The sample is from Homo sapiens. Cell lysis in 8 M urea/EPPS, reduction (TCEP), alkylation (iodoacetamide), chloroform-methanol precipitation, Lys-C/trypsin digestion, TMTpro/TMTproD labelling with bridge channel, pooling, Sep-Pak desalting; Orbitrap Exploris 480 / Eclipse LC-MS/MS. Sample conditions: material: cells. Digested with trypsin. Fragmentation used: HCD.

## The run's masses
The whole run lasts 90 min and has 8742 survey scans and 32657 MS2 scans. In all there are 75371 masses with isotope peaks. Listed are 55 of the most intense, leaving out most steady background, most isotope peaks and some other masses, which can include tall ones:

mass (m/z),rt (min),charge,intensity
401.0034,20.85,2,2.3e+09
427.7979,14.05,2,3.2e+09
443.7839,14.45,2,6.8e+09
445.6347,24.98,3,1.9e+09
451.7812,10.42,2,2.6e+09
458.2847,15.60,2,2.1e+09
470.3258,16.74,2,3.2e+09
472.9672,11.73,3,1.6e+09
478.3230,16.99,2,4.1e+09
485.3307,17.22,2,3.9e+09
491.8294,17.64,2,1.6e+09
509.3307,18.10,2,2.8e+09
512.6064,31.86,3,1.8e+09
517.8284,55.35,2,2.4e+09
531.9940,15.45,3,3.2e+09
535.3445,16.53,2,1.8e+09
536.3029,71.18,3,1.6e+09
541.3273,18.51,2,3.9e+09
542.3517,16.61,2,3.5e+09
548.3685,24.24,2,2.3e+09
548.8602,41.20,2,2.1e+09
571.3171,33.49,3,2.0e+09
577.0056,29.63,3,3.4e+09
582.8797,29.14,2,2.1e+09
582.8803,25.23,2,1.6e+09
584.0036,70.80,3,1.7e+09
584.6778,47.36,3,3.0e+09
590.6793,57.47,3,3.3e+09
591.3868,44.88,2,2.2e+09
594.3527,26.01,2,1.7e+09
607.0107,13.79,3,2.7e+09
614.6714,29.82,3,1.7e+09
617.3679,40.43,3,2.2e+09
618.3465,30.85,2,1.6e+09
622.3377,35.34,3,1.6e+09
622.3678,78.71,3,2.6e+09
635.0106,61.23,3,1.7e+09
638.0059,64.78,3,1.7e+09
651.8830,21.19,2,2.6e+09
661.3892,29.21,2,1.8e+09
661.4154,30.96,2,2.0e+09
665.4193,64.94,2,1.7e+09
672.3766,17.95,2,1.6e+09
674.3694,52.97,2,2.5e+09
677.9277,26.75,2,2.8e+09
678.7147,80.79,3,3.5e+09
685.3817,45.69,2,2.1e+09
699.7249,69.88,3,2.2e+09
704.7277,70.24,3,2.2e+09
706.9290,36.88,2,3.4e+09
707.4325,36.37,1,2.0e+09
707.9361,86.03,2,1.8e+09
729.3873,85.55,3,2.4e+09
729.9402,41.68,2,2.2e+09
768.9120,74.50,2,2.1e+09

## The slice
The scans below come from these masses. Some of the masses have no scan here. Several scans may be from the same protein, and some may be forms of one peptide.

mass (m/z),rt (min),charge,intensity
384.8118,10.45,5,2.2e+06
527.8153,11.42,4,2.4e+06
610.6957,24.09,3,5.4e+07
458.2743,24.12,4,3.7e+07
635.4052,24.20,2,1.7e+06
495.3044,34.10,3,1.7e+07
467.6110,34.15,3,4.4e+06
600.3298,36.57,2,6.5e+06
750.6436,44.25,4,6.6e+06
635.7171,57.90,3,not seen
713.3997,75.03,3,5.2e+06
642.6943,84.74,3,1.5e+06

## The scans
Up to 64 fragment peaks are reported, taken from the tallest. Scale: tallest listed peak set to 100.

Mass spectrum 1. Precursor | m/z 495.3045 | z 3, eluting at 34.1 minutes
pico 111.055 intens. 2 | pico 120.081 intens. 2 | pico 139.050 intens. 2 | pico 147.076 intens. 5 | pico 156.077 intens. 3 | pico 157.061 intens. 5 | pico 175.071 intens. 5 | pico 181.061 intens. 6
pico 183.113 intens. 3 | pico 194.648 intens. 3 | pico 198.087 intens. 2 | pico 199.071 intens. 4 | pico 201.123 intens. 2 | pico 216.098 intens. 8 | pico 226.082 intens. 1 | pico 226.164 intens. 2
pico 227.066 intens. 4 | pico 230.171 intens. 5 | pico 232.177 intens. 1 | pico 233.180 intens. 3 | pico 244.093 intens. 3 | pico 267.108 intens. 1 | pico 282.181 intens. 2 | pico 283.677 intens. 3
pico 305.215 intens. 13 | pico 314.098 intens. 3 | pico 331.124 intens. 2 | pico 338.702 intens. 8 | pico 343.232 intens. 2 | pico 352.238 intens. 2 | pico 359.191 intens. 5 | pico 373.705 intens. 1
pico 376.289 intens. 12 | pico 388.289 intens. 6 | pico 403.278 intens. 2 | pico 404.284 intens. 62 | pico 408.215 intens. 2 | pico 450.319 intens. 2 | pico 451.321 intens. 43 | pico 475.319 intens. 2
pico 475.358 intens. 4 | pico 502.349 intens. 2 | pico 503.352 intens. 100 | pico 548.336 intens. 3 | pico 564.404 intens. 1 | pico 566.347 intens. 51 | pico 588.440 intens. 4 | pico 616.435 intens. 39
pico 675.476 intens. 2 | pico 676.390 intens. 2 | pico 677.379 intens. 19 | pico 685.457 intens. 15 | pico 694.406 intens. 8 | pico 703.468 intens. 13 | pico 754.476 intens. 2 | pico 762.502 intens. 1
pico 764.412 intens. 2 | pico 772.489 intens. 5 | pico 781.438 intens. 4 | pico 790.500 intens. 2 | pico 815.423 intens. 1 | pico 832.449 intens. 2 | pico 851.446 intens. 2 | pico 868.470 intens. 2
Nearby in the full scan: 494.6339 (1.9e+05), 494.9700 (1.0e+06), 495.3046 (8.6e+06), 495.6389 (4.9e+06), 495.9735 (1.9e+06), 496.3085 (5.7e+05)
Likeliest peptide: [TMTpro]-VVLSSQDK[TMTpro]
Conf.: confident, 99%
Alternative assignments: none
Source protein: BOS complex subunit NOMO1 (NOMO1, Q15155) (or a close relative)
Fragment ions:
147.076 internal SS-CO
157.061 internal SS-H2O
175.071 internal SS
183.113 internal LS-H2O
198.087 internal SQ-H2O
201.123 internal LS
216.098 internal SQ
226.164 y1 2+
244.093 internal QD
283.677 y2 2+
305.215 tag ion
331.124 internal SQD
338.702 y3-H2O 2+
376.289 a1
404.284 b1
451.321 y1
475.358 a2
503.352 b2
548.336 y2-H2O
566.347 y2
588.440 a3
616.435 b3
675.476 a4
676.390 y3-H2O
677.379 y3-NH3
685.457 b4-H2O
694.406 y3
703.468 b4
762.502 a5
764.412 y4-NH3
772.489 b5-H2O
781.438 y4
790.500 b5
851.446 y5-NH3
868.470 y5

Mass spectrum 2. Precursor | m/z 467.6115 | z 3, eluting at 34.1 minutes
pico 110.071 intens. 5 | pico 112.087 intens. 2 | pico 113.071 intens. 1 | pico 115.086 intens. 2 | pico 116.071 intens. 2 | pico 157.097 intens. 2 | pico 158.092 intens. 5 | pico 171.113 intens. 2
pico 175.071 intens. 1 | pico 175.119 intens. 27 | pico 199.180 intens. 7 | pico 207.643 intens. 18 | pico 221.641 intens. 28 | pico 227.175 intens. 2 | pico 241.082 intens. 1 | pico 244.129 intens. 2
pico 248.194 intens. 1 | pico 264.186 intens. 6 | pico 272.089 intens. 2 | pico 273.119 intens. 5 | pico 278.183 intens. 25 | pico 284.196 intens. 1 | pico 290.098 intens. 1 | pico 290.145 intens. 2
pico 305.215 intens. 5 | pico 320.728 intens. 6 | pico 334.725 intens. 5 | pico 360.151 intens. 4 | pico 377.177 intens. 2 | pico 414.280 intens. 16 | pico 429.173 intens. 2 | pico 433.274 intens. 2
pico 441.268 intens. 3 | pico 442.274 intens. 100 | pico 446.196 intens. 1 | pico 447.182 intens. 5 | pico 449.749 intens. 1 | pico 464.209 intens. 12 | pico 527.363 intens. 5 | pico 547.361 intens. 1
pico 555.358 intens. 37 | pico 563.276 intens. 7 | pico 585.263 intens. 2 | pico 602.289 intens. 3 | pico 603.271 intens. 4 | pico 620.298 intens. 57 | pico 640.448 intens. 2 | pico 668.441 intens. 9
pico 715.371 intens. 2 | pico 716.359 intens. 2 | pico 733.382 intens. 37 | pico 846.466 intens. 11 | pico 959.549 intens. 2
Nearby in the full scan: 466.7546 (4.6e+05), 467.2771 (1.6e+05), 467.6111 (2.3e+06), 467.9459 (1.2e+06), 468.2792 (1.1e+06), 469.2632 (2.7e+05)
Likeliest peptide: [TMTpro]-HLLIGVSSDR
Conf.: confident, 99%
Alternative assignments: none
Source protein: ATP synthase F(1) complex subunit gamma, mitochondrial (ATP5F1C, P36542)
Fragment ions:
110.071 imm H
112.087 imm R-NH3
157.097 internal GV
158.092 y1-NH3
171.113 internal IG
175.071 internal SS
175.119 y1
199.180 internal LL-CO
221.641 b1 2+
227.175 internal LL
244.129 internal GVS
272.089 internal SSD-H2O
273.119 y2-NH3
278.183 b2 2+
284.196 internal LIG
290.098 internal SSD
290.145 y2
305.215 tag ion
334.725 b3 2+
360.151 y3-NH3
377.177 y3
414.280 a1
442.274 b1
446.196 y4-H2O
447.182 y4-NH3
464.209 y4
527.363 a2
555.358 b2
563.276 y5
602.289 y6-H2O
603.271 y6-NH3
620.298 y6
640.448 a3
668.441 b3
715.371 y7-H2O
716.359 y7-NH3
733.382 y7
846.466 y8
959.549 y9

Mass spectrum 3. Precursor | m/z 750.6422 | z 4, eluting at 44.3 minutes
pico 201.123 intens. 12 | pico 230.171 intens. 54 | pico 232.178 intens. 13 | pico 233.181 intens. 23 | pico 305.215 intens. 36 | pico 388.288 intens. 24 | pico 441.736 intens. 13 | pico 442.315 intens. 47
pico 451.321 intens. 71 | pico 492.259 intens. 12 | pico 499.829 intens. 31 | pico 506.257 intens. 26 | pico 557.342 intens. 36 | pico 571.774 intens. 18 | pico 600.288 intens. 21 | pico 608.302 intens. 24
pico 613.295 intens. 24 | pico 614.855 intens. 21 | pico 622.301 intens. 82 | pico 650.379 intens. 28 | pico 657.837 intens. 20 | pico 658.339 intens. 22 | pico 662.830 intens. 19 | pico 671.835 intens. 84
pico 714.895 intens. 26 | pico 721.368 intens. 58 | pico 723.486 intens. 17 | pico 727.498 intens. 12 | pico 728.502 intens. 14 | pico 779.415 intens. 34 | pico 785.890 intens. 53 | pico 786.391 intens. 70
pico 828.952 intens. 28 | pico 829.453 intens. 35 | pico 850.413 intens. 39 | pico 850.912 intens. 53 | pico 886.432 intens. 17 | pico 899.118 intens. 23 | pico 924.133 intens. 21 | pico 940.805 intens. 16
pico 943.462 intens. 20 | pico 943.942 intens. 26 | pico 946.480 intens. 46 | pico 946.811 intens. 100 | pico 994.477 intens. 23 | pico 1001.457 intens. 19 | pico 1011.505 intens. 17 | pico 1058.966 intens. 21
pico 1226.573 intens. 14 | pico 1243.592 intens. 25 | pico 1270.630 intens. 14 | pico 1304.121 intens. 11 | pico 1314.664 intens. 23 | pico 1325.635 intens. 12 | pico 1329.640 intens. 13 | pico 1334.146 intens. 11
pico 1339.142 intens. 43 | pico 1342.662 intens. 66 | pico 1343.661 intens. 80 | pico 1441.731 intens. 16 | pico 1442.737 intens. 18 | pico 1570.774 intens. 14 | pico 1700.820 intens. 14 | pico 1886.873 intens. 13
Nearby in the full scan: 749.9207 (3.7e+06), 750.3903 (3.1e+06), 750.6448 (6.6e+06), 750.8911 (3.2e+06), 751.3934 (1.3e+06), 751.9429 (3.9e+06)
Likeliest peptide: [TMTpro]-YREEEMTVVEEADDDK[TMTpro]K[TMTpro] via the M+1 peak
Conf.: confident, 99%
Alternative assignments: none
Source protein: Beta-catenin-like protein 1 (CTNNBL1, Q8WYA6)
Fragment ions:
201.123 internal TV
305.215 tag ion
441.736 b4 2+
442.315 y2 2+
451.321 y1
499.829 y3 2+
506.257 b5 2+
557.342 y4 2+
571.774 b6 2+
613.295 b7-H2O 2+
614.855 y5 2+
622.301 b7 2+
650.379 y6 2+
662.830 b8-H2O 2+
671.835 b8 2+
714.895 y7 2+
721.368 b9 2+
779.415 y8 2+
785.890 b10 2+
786.391 b10 2+ iso1
828.952 y9 2+
829.453 y9 2+ iso1
850.413 b11 2+
850.912 b11 2+ iso1
994.477 b5-NH3
1011.505 b5
1226.573 b7-NH3
1243.592 b7
1314.664 a8
1325.635 b8-NH3
1342.662 b8
1343.661 b8 iso1
1441.731 b9
1442.737 b9 iso1
1570.774 b10

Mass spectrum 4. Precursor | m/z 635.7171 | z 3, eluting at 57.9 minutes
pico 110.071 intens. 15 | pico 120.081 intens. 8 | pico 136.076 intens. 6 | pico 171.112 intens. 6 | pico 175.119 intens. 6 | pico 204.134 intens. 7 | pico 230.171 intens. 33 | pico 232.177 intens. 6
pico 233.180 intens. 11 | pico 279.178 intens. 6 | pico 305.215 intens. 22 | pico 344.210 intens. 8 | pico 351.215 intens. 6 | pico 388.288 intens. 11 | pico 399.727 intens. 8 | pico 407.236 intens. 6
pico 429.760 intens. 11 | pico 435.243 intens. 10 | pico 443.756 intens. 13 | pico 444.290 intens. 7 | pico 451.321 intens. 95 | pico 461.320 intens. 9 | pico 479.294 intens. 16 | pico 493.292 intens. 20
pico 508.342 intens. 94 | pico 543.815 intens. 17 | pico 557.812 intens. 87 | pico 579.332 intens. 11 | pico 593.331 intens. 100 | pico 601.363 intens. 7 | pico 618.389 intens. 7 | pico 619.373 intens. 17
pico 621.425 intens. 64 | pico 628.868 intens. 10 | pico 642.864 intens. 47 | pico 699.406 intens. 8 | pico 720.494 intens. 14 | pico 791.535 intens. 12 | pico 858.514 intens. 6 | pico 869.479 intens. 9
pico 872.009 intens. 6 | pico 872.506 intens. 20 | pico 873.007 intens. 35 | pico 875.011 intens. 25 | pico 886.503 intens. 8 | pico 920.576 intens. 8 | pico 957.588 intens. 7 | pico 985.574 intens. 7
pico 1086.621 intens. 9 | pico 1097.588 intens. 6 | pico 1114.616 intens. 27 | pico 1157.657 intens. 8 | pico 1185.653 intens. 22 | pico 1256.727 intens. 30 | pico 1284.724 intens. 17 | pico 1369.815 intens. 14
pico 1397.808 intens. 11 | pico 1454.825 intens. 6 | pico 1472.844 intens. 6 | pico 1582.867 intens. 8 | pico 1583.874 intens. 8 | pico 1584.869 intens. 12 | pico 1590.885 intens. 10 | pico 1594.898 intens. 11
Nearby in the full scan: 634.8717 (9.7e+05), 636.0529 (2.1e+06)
Likeliest peptide: [TMTpro]-RPEQAVEAVLGK[TMTpro]
Conf.: confident, 99%
Alternative assignments: none
Source protein: Lethal(2) giant larvae protein homolog 1 (LLGL1, Q15334)
Fragment ions:
171.112 internal AV
305.215 tag ion
344.210 b3 2+
399.727 b4-NH3 2+
435.243 b5-NH3 2+
443.756 b5 2+
451.321 y1
461.320 b1
493.292 b6 2+
508.342 y2
557.812 b7 2+
593.331 b8 2+
601.363 y9-NH3 2+
621.425 y3
642.864 b9 2+
699.406 b10 2+
720.494 y4
791.535 y5
858.514 a5
869.479 b5-NH3
886.503 b5
920.576 y6
985.574 b6
1086.621 a7
1097.588 b7-NH3
1114.616 b7
1157.657 a8
1185.653 b8
1256.727 a9
1284.724 b9
1369.815 a10
1397.808 b10
1454.825 b11

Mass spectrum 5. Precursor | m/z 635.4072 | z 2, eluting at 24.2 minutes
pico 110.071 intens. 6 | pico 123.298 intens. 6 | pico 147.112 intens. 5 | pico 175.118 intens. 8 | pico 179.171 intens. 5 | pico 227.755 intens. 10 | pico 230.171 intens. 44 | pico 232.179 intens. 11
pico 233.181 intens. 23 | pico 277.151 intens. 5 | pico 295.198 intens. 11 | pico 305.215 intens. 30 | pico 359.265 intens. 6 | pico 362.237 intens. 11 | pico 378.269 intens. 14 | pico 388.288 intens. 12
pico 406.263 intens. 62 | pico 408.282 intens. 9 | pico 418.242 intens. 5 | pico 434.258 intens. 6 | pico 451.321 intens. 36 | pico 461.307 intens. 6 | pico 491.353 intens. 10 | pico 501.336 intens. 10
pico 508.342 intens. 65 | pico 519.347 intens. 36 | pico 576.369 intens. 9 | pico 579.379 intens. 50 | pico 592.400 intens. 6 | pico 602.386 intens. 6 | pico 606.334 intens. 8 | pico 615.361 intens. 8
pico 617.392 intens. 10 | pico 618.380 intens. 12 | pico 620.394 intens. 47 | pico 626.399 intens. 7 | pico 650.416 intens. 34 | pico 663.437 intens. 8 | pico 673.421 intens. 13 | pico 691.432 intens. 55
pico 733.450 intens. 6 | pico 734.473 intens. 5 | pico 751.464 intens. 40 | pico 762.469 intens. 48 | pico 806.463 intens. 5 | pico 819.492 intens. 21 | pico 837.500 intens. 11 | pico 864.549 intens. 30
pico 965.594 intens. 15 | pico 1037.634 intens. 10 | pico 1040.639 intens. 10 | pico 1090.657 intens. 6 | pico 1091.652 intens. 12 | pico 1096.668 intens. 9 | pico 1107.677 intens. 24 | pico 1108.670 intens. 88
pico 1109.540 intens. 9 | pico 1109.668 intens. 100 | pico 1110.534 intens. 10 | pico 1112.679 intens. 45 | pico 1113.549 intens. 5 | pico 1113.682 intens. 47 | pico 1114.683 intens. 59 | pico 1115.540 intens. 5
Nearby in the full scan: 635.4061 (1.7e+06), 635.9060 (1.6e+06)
Likeliest peptide: [TMTpro]-TLTAAGK[TMTpro]
Conf.: confident, 99%
Alternative assignments: none
Source protein: ATP synthase F(1) complex subunit gamma, mitochondrial (ATP5F1C, P36542)
Fragment ions:
305.215 tag ion
378.269 a1
406.263 b1
451.321 y1
491.353 a2
501.336 b2-H2O
508.342 y2
519.347 b2
579.379 y3
592.400 a3
602.386 b3-H2O
620.394 b3
626.399 parent-H2O 2+
650.416 y4
663.437 a4
673.421 b4-H2O
691.432 b4
733.450 y5-H2O
734.473 a5
751.464 y5
762.469 b5
819.492 b6
864.549 y6

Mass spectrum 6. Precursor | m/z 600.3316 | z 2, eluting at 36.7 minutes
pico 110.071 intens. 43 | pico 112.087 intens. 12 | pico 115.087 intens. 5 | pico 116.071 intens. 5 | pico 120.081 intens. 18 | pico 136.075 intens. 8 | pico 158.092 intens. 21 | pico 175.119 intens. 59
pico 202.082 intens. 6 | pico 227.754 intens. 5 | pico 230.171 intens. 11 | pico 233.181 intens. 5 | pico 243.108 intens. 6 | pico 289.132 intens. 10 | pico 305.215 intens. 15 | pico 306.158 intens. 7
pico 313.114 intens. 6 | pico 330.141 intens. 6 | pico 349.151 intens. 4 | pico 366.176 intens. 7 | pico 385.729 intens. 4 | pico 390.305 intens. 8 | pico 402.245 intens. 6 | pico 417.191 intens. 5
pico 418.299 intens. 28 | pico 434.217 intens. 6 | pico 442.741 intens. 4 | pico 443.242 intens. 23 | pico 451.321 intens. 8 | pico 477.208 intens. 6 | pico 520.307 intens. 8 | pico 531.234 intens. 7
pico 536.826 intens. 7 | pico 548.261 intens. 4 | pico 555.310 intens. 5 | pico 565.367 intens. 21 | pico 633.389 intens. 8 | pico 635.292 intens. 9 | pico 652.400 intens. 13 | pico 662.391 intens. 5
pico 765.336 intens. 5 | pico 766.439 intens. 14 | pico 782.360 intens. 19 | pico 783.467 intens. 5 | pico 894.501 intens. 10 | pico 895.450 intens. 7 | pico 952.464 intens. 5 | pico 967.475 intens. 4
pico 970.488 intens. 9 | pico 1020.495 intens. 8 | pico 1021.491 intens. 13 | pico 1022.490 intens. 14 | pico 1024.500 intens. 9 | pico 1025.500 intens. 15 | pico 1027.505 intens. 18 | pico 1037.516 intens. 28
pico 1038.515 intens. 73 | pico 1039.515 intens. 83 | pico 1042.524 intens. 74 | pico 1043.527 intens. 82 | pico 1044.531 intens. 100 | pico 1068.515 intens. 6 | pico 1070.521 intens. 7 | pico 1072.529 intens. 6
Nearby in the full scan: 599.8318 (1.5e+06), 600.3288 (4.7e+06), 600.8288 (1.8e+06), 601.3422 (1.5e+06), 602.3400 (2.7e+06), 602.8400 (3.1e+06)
Likeliest peptide: [TMTpro]-LFSNQMR
Conf.: confident, 99%
Alternative assignments: none
Source protein: LisH domain-containing protein ARMC9 (ARMC9, Q7Z3E5)
Fragment ions:
112.087 imm R-NH3
120.081 imm F
158.092 y1-NH3
175.119 y1
289.132 y2-NH3
305.215 tag ion
306.158 y2
330.141 internal SNQ
349.151 internal FSN
390.305 a1
417.191 y3-NH3
418.299 b1
434.217 y3
477.208 internal FSNQ
531.234 y4-NH3
548.261 y4
565.367 b2
635.292 y5
652.400 b3
765.336 y6-NH3
766.439 b4
782.360 y6
894.501 b5

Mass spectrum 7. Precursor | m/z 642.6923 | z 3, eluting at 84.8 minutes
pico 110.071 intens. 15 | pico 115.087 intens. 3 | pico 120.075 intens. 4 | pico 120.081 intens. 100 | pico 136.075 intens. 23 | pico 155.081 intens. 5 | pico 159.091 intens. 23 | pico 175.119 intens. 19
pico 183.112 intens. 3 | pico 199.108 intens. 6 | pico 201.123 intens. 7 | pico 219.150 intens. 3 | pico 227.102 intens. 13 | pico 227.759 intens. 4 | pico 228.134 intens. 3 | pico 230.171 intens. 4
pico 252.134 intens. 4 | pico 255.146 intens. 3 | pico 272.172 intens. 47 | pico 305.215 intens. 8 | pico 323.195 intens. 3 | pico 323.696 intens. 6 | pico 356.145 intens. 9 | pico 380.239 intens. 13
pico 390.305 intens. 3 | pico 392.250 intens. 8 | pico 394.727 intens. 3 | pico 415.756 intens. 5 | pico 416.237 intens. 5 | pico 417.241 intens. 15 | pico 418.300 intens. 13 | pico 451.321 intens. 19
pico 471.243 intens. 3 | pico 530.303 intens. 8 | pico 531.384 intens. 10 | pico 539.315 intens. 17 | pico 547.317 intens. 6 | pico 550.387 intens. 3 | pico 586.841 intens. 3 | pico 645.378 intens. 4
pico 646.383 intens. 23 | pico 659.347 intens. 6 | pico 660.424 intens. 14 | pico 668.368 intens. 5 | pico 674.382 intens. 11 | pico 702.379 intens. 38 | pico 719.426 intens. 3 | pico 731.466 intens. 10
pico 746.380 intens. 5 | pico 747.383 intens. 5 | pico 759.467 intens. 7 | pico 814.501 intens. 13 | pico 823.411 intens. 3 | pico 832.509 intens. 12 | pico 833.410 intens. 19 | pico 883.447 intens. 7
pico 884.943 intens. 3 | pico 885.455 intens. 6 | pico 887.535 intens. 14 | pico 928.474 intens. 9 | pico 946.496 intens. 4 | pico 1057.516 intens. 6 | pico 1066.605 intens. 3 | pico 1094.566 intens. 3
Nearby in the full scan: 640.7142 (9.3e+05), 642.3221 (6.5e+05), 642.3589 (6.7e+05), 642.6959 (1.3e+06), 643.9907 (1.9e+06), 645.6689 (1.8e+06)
Likeliest peptide: [TMTpro]-LLEATFLSSEAANVR via the M+1 peak
Conf.: confident, 99%
Alternative assignments: none
Source protein: Tumor necrosis factor alpha-induced protein 2 (TNFAIP2, Q03169)
Fragment ions:
120.081 imm F
175.119 y1
305.215 tag ion
390.305 a1
418.300 b1
530.303 y5
531.384 b2
659.347 y6
660.424 b3
731.466 b4
746.380 y7
747.383 y7 iso1
814.501 b5-H2O
832.509 b5
833.410 y8
928.474 y9-H2O
946.496 y9

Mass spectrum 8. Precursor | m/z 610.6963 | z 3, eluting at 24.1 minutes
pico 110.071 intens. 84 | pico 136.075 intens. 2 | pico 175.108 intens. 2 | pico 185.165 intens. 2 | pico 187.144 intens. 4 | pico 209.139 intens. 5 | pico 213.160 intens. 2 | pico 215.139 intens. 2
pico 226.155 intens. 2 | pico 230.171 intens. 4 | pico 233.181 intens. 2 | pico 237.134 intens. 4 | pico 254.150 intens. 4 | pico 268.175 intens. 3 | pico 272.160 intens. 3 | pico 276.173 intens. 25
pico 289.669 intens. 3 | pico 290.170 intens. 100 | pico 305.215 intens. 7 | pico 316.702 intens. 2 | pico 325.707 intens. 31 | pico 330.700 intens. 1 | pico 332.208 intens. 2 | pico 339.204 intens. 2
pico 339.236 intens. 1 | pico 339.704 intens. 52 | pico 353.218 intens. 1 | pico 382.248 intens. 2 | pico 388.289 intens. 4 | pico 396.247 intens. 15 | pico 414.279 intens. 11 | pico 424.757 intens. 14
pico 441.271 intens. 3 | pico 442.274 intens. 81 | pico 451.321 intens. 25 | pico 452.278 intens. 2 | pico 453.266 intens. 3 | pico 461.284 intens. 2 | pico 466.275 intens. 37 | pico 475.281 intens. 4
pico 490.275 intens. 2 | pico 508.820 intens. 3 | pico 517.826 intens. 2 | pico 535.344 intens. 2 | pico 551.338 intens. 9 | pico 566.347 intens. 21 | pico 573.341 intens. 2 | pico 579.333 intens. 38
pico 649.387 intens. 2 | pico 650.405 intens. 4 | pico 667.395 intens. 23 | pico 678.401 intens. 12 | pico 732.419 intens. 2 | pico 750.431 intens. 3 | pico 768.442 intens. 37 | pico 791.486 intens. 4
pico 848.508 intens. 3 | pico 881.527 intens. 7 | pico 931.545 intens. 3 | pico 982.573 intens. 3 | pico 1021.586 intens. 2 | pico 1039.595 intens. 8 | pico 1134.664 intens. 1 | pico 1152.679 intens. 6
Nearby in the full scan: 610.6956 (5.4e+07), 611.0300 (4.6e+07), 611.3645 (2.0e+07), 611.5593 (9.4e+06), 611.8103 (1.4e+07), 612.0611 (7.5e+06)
Likeliest peptide: [TMTpro]-HHVLGTITTDK[TMTpro]
Conf.: confident, 99%
Alternative assignments: none
Source protein: BOS complex subunit NOMO1 (NOMO1, Q15155) (or a close relative)
Fragment ions:
110.071 imm H
185.165 internal VL-CO
187.144 internal TI-CO
209.139 internal HV-CO
213.160 internal VL
215.139 internal TI
237.134 internal HV
254.150 internal LGT-H2O
272.160 internal LGT
290.170 b2 2+
305.215 tag ion
330.700 b3-H2O 2+
339.704 b3 2+
396.247 b4 2+
414.279 a1
424.757 b5 2+
441.271 y5 2+
442.274 b1
451.321 y1
466.275 b6-H2O 2+
475.281 b6 2+
551.338 a2
566.347 y2
573.341 b8-H2O 2+
579.333 b2
649.387 y3-H2O
650.405 a3
667.395 y3
678.401 b3
750.431 y4-H2O
768.442 y4
791.486 b4
848.508 b5
881.527 y5
931.545 b6-H2O
982.573 y6
1021.586 y7-H2O
1039.595 y7
1134.664 y8-H2O
1152.679 y8

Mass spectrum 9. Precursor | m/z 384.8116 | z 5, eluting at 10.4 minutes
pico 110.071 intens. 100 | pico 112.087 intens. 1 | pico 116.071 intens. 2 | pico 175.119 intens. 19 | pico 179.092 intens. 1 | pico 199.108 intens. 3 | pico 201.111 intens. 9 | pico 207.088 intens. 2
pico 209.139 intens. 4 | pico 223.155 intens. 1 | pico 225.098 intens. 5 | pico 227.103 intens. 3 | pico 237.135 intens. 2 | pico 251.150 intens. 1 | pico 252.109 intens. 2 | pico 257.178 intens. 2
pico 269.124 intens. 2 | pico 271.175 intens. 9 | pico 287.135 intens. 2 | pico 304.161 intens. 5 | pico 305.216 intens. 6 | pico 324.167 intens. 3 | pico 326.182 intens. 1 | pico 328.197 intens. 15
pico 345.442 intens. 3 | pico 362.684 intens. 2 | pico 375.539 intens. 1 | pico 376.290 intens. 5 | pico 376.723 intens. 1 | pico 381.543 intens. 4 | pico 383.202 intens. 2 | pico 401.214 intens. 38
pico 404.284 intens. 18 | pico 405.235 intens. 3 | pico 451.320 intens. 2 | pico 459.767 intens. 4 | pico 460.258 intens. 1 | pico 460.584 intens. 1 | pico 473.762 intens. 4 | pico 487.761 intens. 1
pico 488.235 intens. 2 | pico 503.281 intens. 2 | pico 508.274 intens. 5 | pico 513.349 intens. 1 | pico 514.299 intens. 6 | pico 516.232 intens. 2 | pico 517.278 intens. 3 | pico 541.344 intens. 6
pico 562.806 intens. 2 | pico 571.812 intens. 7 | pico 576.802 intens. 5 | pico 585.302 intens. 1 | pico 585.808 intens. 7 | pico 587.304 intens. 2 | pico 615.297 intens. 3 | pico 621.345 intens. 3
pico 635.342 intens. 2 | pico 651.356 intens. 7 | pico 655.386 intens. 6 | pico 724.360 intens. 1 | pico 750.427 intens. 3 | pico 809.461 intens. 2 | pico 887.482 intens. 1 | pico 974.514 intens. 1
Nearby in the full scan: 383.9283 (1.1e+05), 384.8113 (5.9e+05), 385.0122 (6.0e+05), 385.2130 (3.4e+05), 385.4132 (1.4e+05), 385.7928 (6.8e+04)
Likeliest peptide: [TMTpro]-VHNPGHSHVHLPER
Conf.: confident, 99%
Alternative assignments: none
Source protein: Zinc transporter ZIP10 (SLC39A10, Q9ULF5)
Fragment ions:
110.071 imm H
112.087 imm R-NH3
175.119 y1
199.108 internal PE-CO
201.111 y3 2+
207.088 internal HS-H2O
209.139 internal HV-CO
223.155 internal HL-CO
225.098 internal HS
227.103 internal PE
237.135 internal HV
251.150 internal HL
252.109 internal HN
269.124 internal NPG
271.175 b2 2+
287.135 y2-NH3
304.161 y2
305.216 tag ion
324.167 internal SHV
326.182 y5 2+
328.197 b3 2+
376.290 a1
376.723 b4 2+
383.202 y3-H2O
401.214 y3
404.284 b1
405.235 b5 2+
473.762 b6 2+
487.761 y8 2+
508.274 b7-H2O 2+
513.349 a2
514.299 y4
516.232 internal PGHSH
517.278 b7 2+
541.344 b2
576.802 b8-H2O 2+
585.808 b8 2+
615.297 internal PGHSHV
635.342 b9 2+
651.356 y5
655.386 b3
750.427 y6
809.461 b5
887.482 y7
974.514 y8

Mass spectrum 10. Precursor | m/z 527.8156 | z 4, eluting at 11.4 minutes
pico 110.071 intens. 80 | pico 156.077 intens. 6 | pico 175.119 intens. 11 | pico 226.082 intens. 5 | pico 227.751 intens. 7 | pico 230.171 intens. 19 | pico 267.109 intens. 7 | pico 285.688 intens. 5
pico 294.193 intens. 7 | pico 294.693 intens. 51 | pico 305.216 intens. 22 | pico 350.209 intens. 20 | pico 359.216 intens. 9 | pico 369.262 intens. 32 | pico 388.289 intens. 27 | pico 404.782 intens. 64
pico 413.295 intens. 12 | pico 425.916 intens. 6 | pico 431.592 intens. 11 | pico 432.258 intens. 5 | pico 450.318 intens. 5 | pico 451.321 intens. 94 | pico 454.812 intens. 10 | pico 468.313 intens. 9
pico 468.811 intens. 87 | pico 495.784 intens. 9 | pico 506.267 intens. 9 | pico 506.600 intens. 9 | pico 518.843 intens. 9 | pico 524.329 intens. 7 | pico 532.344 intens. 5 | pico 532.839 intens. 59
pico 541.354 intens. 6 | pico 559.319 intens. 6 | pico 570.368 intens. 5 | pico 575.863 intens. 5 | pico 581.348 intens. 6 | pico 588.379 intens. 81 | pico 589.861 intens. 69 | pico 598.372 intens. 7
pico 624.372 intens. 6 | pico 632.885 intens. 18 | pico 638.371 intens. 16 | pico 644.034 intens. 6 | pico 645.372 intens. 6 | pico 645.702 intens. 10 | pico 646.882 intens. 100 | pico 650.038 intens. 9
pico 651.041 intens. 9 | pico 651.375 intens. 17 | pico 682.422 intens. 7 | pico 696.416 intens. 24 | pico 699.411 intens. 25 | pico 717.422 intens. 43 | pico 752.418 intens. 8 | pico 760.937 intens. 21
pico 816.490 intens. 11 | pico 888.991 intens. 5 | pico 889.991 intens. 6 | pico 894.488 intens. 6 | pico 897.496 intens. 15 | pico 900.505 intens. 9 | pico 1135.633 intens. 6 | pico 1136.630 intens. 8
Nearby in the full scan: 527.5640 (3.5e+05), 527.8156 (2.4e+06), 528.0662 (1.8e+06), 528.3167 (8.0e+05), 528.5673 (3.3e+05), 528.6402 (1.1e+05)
Likeliest peptide: [TMTpro]-K[TMTpro]AQQNNVEHK[TMTpro]
Conf.: confident, 99%
Alternative assignments: none
Source protein: Small ribosomal subunit protein eS7 (RPS7, P62081)
Fragment ions:
110.071 imm H
267.109 internal EH
294.693 y2 2+
305.216 tag ion
350.209 y3-H2O 2+
359.216 y3 2+
369.262 b1 2+
404.782 b2 2+
451.321 y1
468.811 b3 2+
524.329 b4-NH3 2+
532.839 b4 2+
570.368 y2-H2O
581.348 b5-NH3 2+
588.379 y2
589.861 b5 2+
638.371 b6-NH3 2+
646.882 b6 2+
696.416 b7 2+
699.411 y3-H2O
717.422 y3
752.418 b8-NH3 2+
760.937 b8 2+
816.490 y4

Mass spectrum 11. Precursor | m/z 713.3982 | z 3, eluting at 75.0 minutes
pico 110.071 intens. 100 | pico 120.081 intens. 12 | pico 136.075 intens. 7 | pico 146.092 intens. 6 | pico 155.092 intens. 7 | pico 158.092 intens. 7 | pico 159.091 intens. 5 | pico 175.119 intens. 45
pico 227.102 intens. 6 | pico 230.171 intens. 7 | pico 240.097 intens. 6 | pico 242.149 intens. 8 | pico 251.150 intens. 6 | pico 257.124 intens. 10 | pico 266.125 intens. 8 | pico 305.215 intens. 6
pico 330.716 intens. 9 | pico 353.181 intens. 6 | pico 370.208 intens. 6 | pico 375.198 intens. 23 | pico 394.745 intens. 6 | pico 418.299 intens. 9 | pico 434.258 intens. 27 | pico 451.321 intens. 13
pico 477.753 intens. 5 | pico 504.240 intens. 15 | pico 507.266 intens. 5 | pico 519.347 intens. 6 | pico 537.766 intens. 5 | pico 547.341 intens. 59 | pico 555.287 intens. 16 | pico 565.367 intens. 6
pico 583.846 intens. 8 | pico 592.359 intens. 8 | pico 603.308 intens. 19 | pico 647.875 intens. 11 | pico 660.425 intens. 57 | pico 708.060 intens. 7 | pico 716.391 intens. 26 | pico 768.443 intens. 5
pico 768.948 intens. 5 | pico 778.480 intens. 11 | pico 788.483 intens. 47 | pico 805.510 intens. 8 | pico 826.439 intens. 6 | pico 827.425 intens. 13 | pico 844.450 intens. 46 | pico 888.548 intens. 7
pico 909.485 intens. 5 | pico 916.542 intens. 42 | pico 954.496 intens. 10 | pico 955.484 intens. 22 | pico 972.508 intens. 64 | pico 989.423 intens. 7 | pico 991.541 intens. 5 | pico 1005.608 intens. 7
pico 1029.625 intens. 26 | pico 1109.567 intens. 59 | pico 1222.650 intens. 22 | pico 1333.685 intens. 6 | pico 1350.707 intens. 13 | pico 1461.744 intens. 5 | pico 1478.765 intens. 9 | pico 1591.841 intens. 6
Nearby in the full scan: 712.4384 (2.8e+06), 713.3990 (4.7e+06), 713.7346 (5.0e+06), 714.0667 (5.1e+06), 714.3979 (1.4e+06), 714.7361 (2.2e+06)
Likeliest peptide: [TMTpro]-EILQQLHQQLVEAER
Conf.: confident, 99%
Alternative assignments: none
Source protein: LisH domain-containing protein ARMC9 (ARMC9, Q7Z3E5)
Fragment ions:
110.071 imm H
158.092 y1-NH3
175.119 y1
242.149 internal LQ
251.150 internal LH
257.124 internal QQ
266.125 internal HQ
305.215 tag ion
370.208 internal LQQ
375.198 y3
434.258 b1
477.753 y8-H2O 2+
504.240 y4
507.266 internal QQLH
519.347 a2
547.341 b2
555.287 y9 2+
583.846 b7 2+
603.308 y5
647.875 b8 2+
660.425 b3
716.391 y6
768.443 b10 2+
768.948 b10 2+ iso1
788.483 b4
826.439 y7-H2O
827.425 y7-NH3
844.450 y7
888.548 a5
916.542 b5
954.496 y8-H2O
955.484 y8-NH3
972.508 y8
1029.625 b6
1109.567 y9
1222.650 y10
1333.685 y11-NH3
1350.707 y11
1461.744 y12-NH3
1478.765 y12
1591.841 y13

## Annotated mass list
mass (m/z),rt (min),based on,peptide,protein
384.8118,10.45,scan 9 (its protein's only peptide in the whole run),[TMTpro]-VHNPGHSHVHLPER,SLC39A10 (rests on one peptide)
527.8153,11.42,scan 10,[TMTpro]-K[TMTpro]AQQNNVEHK[TMTpro],RPS7
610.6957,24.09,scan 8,[TMTpro]-HHVLGTITTDK[TMTpro],NOMO1 (or a close relative)
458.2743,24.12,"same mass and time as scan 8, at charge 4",[TMTpro]-HHVLGTITTDK[TMTpro],NOMO1 (or a close relative)
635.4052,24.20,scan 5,[TMTpro]-TLTAAGK[TMTpro],ATP5F1C
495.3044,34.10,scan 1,[TMTpro]-VVLSSQDK[TMTpro],NOMO1 (or a close relative)
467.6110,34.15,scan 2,[TMTpro]-HLLIGVSSDR,ATP5F1C
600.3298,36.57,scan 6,[TMTpro]-LFSNQMR,ARMC9
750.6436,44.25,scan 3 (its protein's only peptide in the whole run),[TMTpro]-YREEEMTVVEEADDDK[TMTpro]K[TMTpro] via the M+1 peak,CTNNBL1 (rests on one peptide)
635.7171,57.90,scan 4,[TMTpro]-RPEQAVEAVLGK[TMTpro],LLGL1
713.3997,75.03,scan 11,[TMTpro]-EILQQLHQQLVEAER,ARMC9
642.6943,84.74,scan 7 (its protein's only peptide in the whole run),[TMTpro]-LLEATFLSSEAANVR via the M+1 peak,TNFAIP2 (rests on one peptide)

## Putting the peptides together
- Scans 1 and 8: 2 peptides of BOS complex subunit NOMO1 (NOMO1, Q15155). These scans cover residues 431-438 and 666-676 of its 1222 residues. Each could also come from a close relative.
- Scans 2 and 5: 2 peptides of ATP synthase F(1) complex subunit gamma, mitochondrial (ATP5F1C, P36542). These scans cover residues 91-100 and 120-126 of its 298 residues.
- Scans 6 and 11: 2 peptides of LisH domain-containing protein ARMC9 (ARMC9, Q7Z3E5). These scans cover residues 208-222 and 273-279 of its 818 residues.